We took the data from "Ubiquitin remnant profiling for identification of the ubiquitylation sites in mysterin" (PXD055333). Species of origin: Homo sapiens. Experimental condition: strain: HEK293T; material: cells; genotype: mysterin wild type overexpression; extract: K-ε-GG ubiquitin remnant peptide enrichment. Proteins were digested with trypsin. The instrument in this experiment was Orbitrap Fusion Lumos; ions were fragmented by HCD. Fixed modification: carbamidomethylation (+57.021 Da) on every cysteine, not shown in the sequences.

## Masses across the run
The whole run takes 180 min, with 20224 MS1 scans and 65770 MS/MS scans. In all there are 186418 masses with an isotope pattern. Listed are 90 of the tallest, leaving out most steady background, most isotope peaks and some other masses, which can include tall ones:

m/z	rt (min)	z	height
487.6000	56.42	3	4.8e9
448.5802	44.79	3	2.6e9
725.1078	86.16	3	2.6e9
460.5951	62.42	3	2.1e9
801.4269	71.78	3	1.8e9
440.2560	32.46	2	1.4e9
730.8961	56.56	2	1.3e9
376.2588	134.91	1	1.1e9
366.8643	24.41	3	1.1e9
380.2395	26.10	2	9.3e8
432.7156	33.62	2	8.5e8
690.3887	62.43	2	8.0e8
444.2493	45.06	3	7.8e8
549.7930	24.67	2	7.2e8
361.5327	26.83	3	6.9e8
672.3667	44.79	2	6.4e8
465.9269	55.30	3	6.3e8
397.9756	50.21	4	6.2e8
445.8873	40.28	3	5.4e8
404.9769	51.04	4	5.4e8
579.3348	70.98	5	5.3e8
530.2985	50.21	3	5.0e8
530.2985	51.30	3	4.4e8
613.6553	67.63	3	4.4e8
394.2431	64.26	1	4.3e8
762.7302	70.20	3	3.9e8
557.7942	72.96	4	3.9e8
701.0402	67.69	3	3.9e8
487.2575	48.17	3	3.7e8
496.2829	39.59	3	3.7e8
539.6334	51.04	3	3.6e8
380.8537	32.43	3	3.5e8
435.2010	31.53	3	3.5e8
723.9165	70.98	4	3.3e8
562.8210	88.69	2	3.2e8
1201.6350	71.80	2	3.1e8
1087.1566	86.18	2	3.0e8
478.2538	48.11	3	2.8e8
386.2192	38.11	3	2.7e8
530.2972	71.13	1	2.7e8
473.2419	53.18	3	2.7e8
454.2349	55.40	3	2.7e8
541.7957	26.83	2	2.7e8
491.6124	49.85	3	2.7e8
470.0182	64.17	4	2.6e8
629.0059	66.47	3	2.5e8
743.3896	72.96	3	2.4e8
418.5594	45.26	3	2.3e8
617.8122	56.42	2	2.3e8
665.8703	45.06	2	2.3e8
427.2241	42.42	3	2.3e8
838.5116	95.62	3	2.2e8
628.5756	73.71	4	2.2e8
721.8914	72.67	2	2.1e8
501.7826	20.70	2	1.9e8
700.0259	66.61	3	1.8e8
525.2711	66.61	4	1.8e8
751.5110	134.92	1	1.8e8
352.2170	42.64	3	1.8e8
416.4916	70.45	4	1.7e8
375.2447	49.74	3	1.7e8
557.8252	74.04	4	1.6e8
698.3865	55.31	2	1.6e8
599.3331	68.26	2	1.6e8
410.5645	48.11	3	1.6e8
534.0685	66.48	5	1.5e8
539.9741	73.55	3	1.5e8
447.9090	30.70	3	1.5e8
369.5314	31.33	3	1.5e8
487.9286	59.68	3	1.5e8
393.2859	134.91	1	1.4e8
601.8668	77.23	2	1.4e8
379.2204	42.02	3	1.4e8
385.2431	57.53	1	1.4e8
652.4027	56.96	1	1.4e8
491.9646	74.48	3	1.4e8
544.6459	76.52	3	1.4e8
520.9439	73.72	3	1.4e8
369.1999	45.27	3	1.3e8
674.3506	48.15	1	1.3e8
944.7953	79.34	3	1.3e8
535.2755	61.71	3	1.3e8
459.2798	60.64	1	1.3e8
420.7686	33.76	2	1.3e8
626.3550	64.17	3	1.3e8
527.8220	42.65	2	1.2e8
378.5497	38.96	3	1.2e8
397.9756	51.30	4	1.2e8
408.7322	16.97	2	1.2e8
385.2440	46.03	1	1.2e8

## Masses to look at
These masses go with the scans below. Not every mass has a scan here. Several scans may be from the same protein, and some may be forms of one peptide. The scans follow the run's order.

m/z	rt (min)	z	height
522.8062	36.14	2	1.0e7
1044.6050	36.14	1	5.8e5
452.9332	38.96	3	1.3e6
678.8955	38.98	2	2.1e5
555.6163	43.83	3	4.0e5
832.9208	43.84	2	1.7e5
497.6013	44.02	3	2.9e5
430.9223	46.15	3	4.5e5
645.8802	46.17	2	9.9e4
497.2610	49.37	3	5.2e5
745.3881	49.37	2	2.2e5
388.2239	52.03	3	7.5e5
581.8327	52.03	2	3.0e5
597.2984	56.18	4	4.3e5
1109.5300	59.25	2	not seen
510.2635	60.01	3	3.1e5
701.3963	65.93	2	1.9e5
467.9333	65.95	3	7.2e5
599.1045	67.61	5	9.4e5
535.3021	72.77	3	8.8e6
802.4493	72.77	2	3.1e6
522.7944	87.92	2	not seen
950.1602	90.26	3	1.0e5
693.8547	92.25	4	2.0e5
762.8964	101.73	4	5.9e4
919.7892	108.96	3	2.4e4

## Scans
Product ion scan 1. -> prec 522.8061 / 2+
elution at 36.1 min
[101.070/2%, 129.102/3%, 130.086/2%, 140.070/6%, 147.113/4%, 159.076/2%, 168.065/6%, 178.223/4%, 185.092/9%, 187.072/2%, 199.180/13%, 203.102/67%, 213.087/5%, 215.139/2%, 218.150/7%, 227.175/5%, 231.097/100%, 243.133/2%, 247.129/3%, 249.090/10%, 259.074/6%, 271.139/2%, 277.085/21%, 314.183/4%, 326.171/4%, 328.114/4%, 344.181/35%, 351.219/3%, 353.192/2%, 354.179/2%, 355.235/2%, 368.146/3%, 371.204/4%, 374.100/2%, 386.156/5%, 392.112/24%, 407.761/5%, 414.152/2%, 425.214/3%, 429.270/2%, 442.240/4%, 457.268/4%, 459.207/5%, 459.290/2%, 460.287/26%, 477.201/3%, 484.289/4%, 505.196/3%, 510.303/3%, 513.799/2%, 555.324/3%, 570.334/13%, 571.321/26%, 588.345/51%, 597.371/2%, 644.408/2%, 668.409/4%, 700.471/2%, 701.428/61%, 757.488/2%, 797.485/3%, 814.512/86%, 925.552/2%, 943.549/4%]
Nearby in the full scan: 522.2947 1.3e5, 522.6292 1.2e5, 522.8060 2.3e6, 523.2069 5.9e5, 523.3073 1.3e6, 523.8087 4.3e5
First choice: TELIQK(+114.04)AK
Assignment confidence: 0.99
Annotated peaks:
ion	m/z
Q immonium	101.070
y1-H2O	129.102
y1-NH3	130.086
y1	147.113
internal LI-CO	199.180
a2	203.102
b2-H2O	213.087
internal EL-CO	215.139
y2	218.150
internal LI	227.175
b2	231.097
internal EL	243.133
internal K(+114.04)A	314.183
b3-H2O	326.171
b3	344.181
y5²⁺	351.219
internal LIQ	355.235
internal QK(+114.04)	371.204
y6²⁺	407.761
a4	429.270
internal QK(+114.04)A	442.240
b4	457.268
y3	460.287
internal IQK(+114.04)	484.289
p-H2O²⁺	513.799
internal IQK(+114.04)A	555.324
y4-H2O	570.334
y4-NH3	571.321
y4	588.345
internal LIQK(+114.04)	597.371
y5	701.428
y6-NH3	797.485
y6	814.512
y7-H2O	925.552
y7	943.549

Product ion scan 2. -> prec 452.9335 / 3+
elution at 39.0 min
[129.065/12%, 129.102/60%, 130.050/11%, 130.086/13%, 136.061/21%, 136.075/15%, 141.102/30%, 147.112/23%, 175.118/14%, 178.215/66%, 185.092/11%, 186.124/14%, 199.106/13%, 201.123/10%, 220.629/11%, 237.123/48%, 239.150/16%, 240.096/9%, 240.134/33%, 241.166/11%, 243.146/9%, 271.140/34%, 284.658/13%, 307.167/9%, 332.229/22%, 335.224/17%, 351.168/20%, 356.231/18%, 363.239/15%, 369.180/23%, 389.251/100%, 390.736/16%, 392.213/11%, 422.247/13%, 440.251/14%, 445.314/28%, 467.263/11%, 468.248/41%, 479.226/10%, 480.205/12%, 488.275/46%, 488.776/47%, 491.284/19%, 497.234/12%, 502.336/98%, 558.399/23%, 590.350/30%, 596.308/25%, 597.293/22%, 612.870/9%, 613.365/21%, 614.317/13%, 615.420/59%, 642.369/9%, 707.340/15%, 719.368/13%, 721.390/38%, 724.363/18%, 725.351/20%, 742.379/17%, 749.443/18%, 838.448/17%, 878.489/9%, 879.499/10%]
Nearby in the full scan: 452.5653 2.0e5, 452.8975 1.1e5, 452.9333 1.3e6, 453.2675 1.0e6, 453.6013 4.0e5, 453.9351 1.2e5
First choice: EEQK(+114.04)IILGKGK
Assignment confidence: 0.85
Annotated peaks:
ion	m/z
y1-H2O	129.102
y1-NH3	130.086
y1	147.112
y2-H2O	186.124
internal GKG	243.146
y3	332.229
internal LGKG	356.231
y4	389.251
y5	502.336
y6	615.420
b5-H2O	724.363
b5-NH3	725.351
b5	742.379

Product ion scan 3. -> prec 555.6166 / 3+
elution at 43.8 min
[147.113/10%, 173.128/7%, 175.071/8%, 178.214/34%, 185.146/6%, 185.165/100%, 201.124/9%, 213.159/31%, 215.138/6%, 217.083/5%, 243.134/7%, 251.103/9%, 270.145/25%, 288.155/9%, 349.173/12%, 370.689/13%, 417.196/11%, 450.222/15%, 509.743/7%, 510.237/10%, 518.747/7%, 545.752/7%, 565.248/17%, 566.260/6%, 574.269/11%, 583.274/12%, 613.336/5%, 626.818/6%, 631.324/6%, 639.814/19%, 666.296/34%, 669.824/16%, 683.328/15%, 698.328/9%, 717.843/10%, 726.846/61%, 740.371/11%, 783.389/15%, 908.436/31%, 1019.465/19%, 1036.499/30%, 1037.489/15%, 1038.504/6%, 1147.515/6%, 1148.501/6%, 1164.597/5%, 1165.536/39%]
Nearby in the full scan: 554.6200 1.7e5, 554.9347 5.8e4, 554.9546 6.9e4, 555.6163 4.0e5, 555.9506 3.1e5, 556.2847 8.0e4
First choice: VISSIEQK(+114.04)TDTSDK
Assignment confidence: 0.99
Annotated peaks:
ion	m/z
y1	147.113
internal IS-CO	173.128
internal SS	175.071
a2	185.165
internal IS	201.124
b2	213.159
internal IE-CO	215.138
internal TD	217.083
internal IE	243.134
internal ISS-H2O	270.145
internal ISS	288.155
y3	349.173
internal SSIE	417.196
y4	450.222
y8-H2O²⁺	509.743
y8-NH3²⁺	510.237
y8²⁺	518.747
y5	565.248
y9-H2O²⁺	574.269
y9²⁺	583.274
internal IEQK(+114.04)	613.336
y10²⁺	639.814
y6	666.296
y11²⁺	683.328
y12-H2O²⁺	717.843
y12²⁺	726.846
y13²⁺	783.389
y7	908.436
y8-NH3	1019.465
y8	1036.499
y9-NH3	1148.501
y9	1165.536

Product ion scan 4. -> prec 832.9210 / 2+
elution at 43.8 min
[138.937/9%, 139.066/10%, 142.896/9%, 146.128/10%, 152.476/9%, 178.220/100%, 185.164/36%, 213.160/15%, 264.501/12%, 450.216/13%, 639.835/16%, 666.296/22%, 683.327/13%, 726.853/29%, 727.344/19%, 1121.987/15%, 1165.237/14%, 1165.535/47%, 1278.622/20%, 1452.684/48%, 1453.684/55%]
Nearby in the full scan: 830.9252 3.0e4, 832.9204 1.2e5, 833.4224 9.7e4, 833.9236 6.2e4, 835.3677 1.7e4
The same neutral mass as scan 3, in a different charge state and at about the same time. Shared peaks include scan 3's b2, y4, y6, y9, y11²⁺ and y12²⁺.
First choice: VISSIEQK(+114.04)TDTSDK
Assignment confidence: 0.90
Annotated peaks:
ion	m/z
a2	185.164
b2	213.160
y4	450.216
y6	666.296
y11²⁺	683.327
y12²⁺	726.853
y9	1165.535
y10	1278.622
y12	1452.684
y12 13C	1453.684

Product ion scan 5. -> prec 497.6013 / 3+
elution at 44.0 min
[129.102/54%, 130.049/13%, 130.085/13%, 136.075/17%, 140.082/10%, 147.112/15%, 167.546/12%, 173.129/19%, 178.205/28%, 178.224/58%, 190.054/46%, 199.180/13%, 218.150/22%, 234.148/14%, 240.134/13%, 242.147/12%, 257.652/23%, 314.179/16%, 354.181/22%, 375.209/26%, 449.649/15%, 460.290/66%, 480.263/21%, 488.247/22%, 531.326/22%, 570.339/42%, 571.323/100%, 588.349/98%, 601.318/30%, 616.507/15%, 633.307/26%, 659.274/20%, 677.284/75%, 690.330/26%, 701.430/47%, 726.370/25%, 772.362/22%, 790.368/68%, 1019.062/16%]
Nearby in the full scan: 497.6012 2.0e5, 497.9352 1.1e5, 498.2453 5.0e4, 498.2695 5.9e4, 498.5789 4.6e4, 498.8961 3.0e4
Against scan 1, the neutral mass is about 446.18 Da heavier. The peaks in common include that scan's y1, y2, y3, y4 and y5. Shifted by that mass: scan 1's b2 to 677.284 (b5 here), b3 to 790.368 (b6 here).
First choice: (+42.01)-M(+15.99)EKTELIQK(+114.04)AK
Assignment confidence: 0.99
Annotated peaks:
ion	m/z
y1-H2O	129.102
y1-NH3	130.085
y1	147.112
b1	190.054
y2	218.150
y3	460.290
y4-H2O	570.339
y4-NH3	571.323
y4	588.349
b5-H2O	659.274
b5	677.284
y5	701.430
b6-CH4SO	726.370
b6-H2O	772.362
b6	790.368

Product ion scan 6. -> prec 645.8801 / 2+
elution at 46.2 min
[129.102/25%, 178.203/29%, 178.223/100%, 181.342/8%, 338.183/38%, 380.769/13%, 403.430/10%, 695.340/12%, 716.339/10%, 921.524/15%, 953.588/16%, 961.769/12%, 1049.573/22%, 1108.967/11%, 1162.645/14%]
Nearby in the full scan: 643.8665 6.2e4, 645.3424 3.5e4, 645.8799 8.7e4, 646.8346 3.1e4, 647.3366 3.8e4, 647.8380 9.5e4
First choice: KLQLIK(+114.04)DYR
Assignment confidence: 0.99
Annotated peaks:
ion	m/z
y2	338.183
y4	695.340
y6	921.524
b7	953.588
y7	1049.573
y8	1162.645

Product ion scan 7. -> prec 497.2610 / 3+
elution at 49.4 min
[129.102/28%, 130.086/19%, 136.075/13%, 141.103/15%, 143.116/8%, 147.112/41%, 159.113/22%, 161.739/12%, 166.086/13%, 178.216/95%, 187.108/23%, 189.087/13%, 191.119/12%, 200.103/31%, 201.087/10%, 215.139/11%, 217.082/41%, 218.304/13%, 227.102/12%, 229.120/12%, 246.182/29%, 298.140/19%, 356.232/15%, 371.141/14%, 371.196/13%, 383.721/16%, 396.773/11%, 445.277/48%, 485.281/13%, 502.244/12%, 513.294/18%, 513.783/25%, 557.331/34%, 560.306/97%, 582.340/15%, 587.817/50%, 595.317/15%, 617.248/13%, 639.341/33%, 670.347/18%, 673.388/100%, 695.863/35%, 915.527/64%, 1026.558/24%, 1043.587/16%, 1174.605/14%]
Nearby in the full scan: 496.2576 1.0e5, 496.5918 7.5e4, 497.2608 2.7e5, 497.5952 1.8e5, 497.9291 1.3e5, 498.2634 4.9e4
First choice: VSEMQK(+114.04)LDAQVK
Assignment confidence: 0.99
Annotated peaks:
ion	m/z
y1-H2O	129.102
y1-NH3	130.086
y1	147.112
a2	159.113
b2	187.108
internal SE-CO	189.087
internal AQ	200.103
internal SE	217.082
internal LD	229.120
y2	246.182
b3-H2O	298.140
y3-H2O	356.232
y4	445.277
internal MQK(+114.04)	502.244
y8-H2O²⁺	513.294
y8-NH3²⁺	513.783
y5	560.306
y9²⁺	587.817
y6	673.388
y7	915.527
y8-NH3	1026.558
y8	1043.587

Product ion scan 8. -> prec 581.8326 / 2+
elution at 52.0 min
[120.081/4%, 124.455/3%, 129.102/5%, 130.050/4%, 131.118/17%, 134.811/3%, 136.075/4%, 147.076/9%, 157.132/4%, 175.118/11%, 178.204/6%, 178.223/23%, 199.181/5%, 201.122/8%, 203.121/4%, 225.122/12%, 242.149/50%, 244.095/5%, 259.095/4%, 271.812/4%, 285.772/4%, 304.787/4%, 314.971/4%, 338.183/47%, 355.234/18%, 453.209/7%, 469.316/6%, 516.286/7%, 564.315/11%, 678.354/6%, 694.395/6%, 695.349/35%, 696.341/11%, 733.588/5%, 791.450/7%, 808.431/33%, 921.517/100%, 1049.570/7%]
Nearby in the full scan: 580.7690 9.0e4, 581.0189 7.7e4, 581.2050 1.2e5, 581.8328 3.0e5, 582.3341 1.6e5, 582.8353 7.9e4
Against scan 6, this peptide measures about 128.10 Da lighter. Recurring here: scan 6's y2, y4, y6 and y7.
First choice: LQLIK(+114.04)DYR
Assignment confidence: 0.99
Annotated peaks:
ion	m/z
Y immonium	136.075
y1	175.118
b2-NH3	225.122
b2	242.149
y2	338.183
b3	355.234
y3	453.209
internal LIK(+114.04)	469.316
y7-H2O²⁺	516.286
y4	695.349
y5	808.431
y6	921.517
y7	1049.570

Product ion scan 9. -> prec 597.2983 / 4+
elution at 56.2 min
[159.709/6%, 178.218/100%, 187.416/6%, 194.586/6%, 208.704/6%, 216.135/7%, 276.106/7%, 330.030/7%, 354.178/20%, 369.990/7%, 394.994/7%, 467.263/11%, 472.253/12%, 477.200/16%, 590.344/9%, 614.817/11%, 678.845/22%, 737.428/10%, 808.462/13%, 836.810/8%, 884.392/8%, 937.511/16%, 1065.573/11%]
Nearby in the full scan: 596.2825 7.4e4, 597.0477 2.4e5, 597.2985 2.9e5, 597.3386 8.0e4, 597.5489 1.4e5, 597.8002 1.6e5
First choice: K(+114.04)QTIDNSQGAYQEAFDISKK via the M+1 peak
Assignment confidence: 0.90
Annotated peaks:
ion	m/z
b2-NH3	354.178
b3	472.253
y5	590.344
y10²⁺	614.817
y12²⁺	678.845
y6	737.428
y7	808.462
y8	937.511
y9	1065.573

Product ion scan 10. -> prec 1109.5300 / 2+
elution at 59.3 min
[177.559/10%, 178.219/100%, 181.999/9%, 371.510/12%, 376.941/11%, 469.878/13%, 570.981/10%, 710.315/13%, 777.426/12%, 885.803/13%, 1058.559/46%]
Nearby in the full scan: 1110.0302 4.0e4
First choice: SYLMTNYESAPPSPQYK(+114.04)K
Assignment confidence: 0.55
Other possibilities: SYLMTNYESAPPSPQYKK(+114.04) - 0.05
Same sequence; the site is what is uncertain.
Annotated peaks for the first candidate:
ion	m/z
b6	710.315
y5	777.426
y8	1058.559

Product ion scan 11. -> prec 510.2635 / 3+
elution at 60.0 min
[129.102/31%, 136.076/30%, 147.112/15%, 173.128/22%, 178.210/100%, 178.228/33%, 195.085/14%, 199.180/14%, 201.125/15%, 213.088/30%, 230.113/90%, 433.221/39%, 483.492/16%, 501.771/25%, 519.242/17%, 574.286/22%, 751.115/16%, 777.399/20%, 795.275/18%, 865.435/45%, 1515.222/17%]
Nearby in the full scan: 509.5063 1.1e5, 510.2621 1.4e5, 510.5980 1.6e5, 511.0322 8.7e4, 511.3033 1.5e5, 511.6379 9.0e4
First choice: no peptide assigned

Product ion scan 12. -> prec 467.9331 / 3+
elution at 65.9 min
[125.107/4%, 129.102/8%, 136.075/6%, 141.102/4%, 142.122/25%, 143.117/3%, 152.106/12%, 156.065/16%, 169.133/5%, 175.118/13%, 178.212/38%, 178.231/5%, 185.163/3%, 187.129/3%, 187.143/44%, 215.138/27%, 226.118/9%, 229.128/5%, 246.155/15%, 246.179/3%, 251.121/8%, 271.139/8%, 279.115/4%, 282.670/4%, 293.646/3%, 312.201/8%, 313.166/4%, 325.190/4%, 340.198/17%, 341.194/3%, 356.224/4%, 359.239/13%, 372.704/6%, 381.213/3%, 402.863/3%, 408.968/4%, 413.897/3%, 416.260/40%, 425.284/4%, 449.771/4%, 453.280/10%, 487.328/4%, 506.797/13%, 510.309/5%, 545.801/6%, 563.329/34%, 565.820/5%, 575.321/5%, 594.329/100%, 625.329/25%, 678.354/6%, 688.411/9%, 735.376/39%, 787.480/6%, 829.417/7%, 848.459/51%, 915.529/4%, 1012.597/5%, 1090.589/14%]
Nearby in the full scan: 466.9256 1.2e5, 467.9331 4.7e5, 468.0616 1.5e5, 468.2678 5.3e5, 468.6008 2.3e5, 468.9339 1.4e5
First choice: LTPK(+114.04)LGDFGLAR
Assignment confidence: 0.99
Annotated peaks:
ion	m/z
y1	175.118
a2	187.143
b2	215.138
y2-NH3	229.128
y2	246.155
internal PK(+114.04)-CO	312.201
internal PK(+114.04)	340.198
y3	359.239
y4	416.260
internal PK(+114.04)L	453.280
y9²⁺	545.801
y5	563.329
y10²⁺	594.329
internal PK(+114.04)LGD	625.329
y6	678.354
y7	735.376
y8	848.459
y9	1090.589

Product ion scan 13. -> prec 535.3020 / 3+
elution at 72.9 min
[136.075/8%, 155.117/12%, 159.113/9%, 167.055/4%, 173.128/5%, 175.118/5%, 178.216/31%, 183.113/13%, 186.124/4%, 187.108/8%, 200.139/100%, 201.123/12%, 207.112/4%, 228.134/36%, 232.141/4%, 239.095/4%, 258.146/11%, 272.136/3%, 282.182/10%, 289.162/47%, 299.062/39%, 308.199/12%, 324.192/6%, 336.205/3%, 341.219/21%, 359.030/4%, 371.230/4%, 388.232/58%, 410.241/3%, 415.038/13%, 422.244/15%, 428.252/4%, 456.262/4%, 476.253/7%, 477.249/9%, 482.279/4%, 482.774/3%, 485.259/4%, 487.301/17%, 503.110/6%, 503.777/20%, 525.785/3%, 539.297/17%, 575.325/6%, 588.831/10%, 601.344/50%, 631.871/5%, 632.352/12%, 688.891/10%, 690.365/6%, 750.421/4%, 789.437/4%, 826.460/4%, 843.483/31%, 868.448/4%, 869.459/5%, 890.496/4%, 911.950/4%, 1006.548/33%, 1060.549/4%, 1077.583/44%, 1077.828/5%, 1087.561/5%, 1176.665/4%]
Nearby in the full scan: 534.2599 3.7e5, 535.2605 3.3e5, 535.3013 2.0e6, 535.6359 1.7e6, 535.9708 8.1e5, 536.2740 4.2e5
First choice: NLLSVAYK(+114.04)NVVGGR
Assignment confidence: 0.99
Annotated peaks:
ion	m/z
Y immonium	136.075
internal SV-CO	159.113
internal LS-CO	173.128
y1	175.118
internal LS-H2O	183.113
internal SV	187.108
a2	200.139
internal LS	201.123
b2	228.134
y2	232.141
internal SVA	258.146
y3-NH3	272.136
y3	289.162
b3-NH3	324.192
b3	341.219
internal LSVA	371.230
y4	388.232
b4-H2O	410.241
y7²⁺	422.244
b4	428.252
internal K(+114.04)NV	456.262
internal AYK(+114.04)	477.249
y5	487.301
y8²⁺	503.777
y9²⁺	539.297
y10²⁺	588.831
y6	601.344
y11²⁺	632.352
y12²⁺	688.891
y7-NH3	826.460
y7	843.483
y8	1006.548
y9-NH3	1060.549
y9	1077.583
y10	1176.665

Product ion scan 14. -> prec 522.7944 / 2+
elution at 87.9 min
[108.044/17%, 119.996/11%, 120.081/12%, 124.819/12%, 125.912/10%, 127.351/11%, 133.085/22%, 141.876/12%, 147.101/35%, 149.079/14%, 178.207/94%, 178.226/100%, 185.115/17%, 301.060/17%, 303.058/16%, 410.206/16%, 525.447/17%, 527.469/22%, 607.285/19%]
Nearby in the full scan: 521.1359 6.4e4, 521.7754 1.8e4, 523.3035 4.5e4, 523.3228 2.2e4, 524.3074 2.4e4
First choice: unassigned

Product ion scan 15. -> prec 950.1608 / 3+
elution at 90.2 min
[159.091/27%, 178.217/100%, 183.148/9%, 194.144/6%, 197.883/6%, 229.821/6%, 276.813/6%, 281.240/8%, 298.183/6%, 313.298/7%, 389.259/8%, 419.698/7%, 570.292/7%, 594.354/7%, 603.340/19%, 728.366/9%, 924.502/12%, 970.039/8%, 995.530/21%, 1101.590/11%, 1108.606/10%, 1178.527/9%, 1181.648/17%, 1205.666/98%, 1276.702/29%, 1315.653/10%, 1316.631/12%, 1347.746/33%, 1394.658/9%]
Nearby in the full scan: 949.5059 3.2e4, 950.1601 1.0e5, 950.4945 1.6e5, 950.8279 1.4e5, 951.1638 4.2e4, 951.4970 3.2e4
First choice: STQSTLQAGLAADAWAAPIAMQIYK(+114.04)K
Assignment confidence: 0.80
Other possibilities: STQSTLQAGLAADAWAAPIAMQIYKK(+114.04) - 0.05
Same sequence; the site is what is uncertain.
Annotated peaks for the first candidate:
ion	m/z
W immonium	159.091
y9²⁺	603.340
b7-H2O	728.366
y6	924.502
y7	995.530
y8	1108.606
y9	1205.666
y10	1276.702
b14	1315.653
y11	1347.746

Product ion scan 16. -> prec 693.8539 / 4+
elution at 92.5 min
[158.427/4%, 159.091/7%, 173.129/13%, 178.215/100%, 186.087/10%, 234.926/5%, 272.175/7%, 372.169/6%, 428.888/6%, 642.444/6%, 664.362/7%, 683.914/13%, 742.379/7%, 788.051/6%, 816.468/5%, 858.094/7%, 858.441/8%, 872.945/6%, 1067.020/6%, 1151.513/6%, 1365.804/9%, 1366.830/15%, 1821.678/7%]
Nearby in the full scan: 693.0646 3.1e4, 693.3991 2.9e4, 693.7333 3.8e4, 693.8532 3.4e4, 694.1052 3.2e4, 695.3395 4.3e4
First choice: GQKERSTADTLPDLEEWK(+114.04)SAAGLR
Assignment confidence: 0.60
Annotated peaks:
ion	m/z
W immonium	159.091
b2	186.087
b12³⁺	428.888
y7	816.468
b8	858.441

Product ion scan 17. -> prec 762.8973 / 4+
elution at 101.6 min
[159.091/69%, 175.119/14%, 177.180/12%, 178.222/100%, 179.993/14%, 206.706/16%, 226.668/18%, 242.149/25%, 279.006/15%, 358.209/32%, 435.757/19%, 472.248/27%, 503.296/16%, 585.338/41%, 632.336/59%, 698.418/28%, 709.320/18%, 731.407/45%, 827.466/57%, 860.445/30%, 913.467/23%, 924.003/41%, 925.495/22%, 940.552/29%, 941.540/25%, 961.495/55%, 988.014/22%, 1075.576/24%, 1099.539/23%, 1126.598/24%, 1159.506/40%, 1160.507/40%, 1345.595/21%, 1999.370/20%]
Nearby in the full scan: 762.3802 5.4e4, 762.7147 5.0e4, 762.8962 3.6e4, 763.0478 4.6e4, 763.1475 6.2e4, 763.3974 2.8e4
First choice: LKENADLEWTAVK(+114.04)QSFLTEVEQLSR
Assignment confidence: 0.90
Annotated peaks:
ion	m/z
W immonium	159.091
y1	175.119
y3-NH3	358.209
y8-H2O²⁺	472.248
y4	503.296
y5	632.336
y6	731.407
y7	860.445
b8	913.467
y8	961.495
b16²⁺	988.014
b9	1099.539

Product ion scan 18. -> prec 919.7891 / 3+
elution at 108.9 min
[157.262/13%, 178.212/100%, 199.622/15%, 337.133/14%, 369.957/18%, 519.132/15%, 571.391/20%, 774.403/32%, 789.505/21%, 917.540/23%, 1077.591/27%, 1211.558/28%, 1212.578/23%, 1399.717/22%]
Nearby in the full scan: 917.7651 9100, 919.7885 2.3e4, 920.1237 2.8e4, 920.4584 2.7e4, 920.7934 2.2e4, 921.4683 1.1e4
First choice: FYK(+114.04)VMDALEPADWCQFAALIVR
Assignment confidence: 0.60
Annotated peaks:
ion	m/z
y5	571.391
y7	789.505
y8	917.540
y9	1077.591
b9	1211.558

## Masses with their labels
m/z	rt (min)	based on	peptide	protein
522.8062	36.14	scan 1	TELIQK(+114.04)AK	YWHAQ
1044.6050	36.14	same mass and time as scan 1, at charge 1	TELIQK(+114.04)AK	YWHAQ
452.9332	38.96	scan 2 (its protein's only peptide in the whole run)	EEQK(+114.04)IILGKGK	ARGLU1 (rests on one peptide)
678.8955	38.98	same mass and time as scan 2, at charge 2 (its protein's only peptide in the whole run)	EEQK(+114.04)IILGKGK	ARGLU1 (rests on one peptide)
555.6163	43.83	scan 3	VISSIEQK(+114.04)TDTSDK	YWHAQ
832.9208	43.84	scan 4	VISSIEQK(+114.04)TDTSDK	YWHAQ
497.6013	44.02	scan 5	(+42.01)-M(+15.99)EKTELIQK(+114.04)AK	YWHAQ
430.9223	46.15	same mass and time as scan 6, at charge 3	KLQLIK(+114.04)DYR	YWHAQ
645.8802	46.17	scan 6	KLQLIK(+114.04)DYR	YWHAQ
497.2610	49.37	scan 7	VSEMQK(+114.04)LDAQVK	RPN1
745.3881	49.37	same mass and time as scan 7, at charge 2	VSEMQK(+114.04)LDAQVK	RPN1
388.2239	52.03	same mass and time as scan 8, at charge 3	LQLIK(+114.04)DYR	YWHAQ
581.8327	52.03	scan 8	LQLIK(+114.04)DYR	YWHAQ
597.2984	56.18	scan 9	K(+114.04)QTIDNSQGAYQEAFDISKK via the M+1 peak	YWHAQ
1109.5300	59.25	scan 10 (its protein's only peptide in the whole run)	SYLMTNYESAPPSPQYK(+114.04)K (uncertain)	GGCT, if the peptide is right (rests on one peptide)
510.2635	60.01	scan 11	no label	-
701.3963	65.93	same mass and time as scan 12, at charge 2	LTPK(+114.04)LGDFGLAR	IRAK1
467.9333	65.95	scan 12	LTPK(+114.04)LGDFGLAR	IRAK1
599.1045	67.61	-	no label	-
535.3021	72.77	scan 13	NLLSVAYK(+114.04)NVVGGR	YWHAQ
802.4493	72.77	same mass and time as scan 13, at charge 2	NLLSVAYK(+114.04)NVVGGR	YWHAQ
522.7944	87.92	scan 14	no label	-
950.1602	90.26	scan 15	STQSTLQAGLAADAWAAPIAMQIYK(+114.04)K (site uncertain)	IRAK1
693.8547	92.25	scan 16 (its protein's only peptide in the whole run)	GQKERSTADTLPDLEEWK(+114.04)SAAGLR (uncertain)	IGSF5, if the peptide is right (rests on one peptide)
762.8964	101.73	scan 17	LKENADLEWTAVK(+114.04)QSFLTEVEQLSR	IRAK1
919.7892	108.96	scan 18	FYK(+114.04)VMDALEPADWCQFAALIVR (uncertain)	IRAK1, if the peptide is right

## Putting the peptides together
- Scans 1, 3, 4, 5, 6, 8, 9 and 13: 7 peptides of 14-3-3 protein theta (YWHAQ, P27348). These scans cover residues 1-11, 42-55, 61-83 and 139-158 of its 245 residues.
- Scans 12, 15 and 17: 3 peptides of Interleukin-1 receptor-associated kinase 1 (IRAK1, P51617). These scans cover residues 241-265, 352-363 and 451-476 of its 712 residues. Scan 18 may belong here too.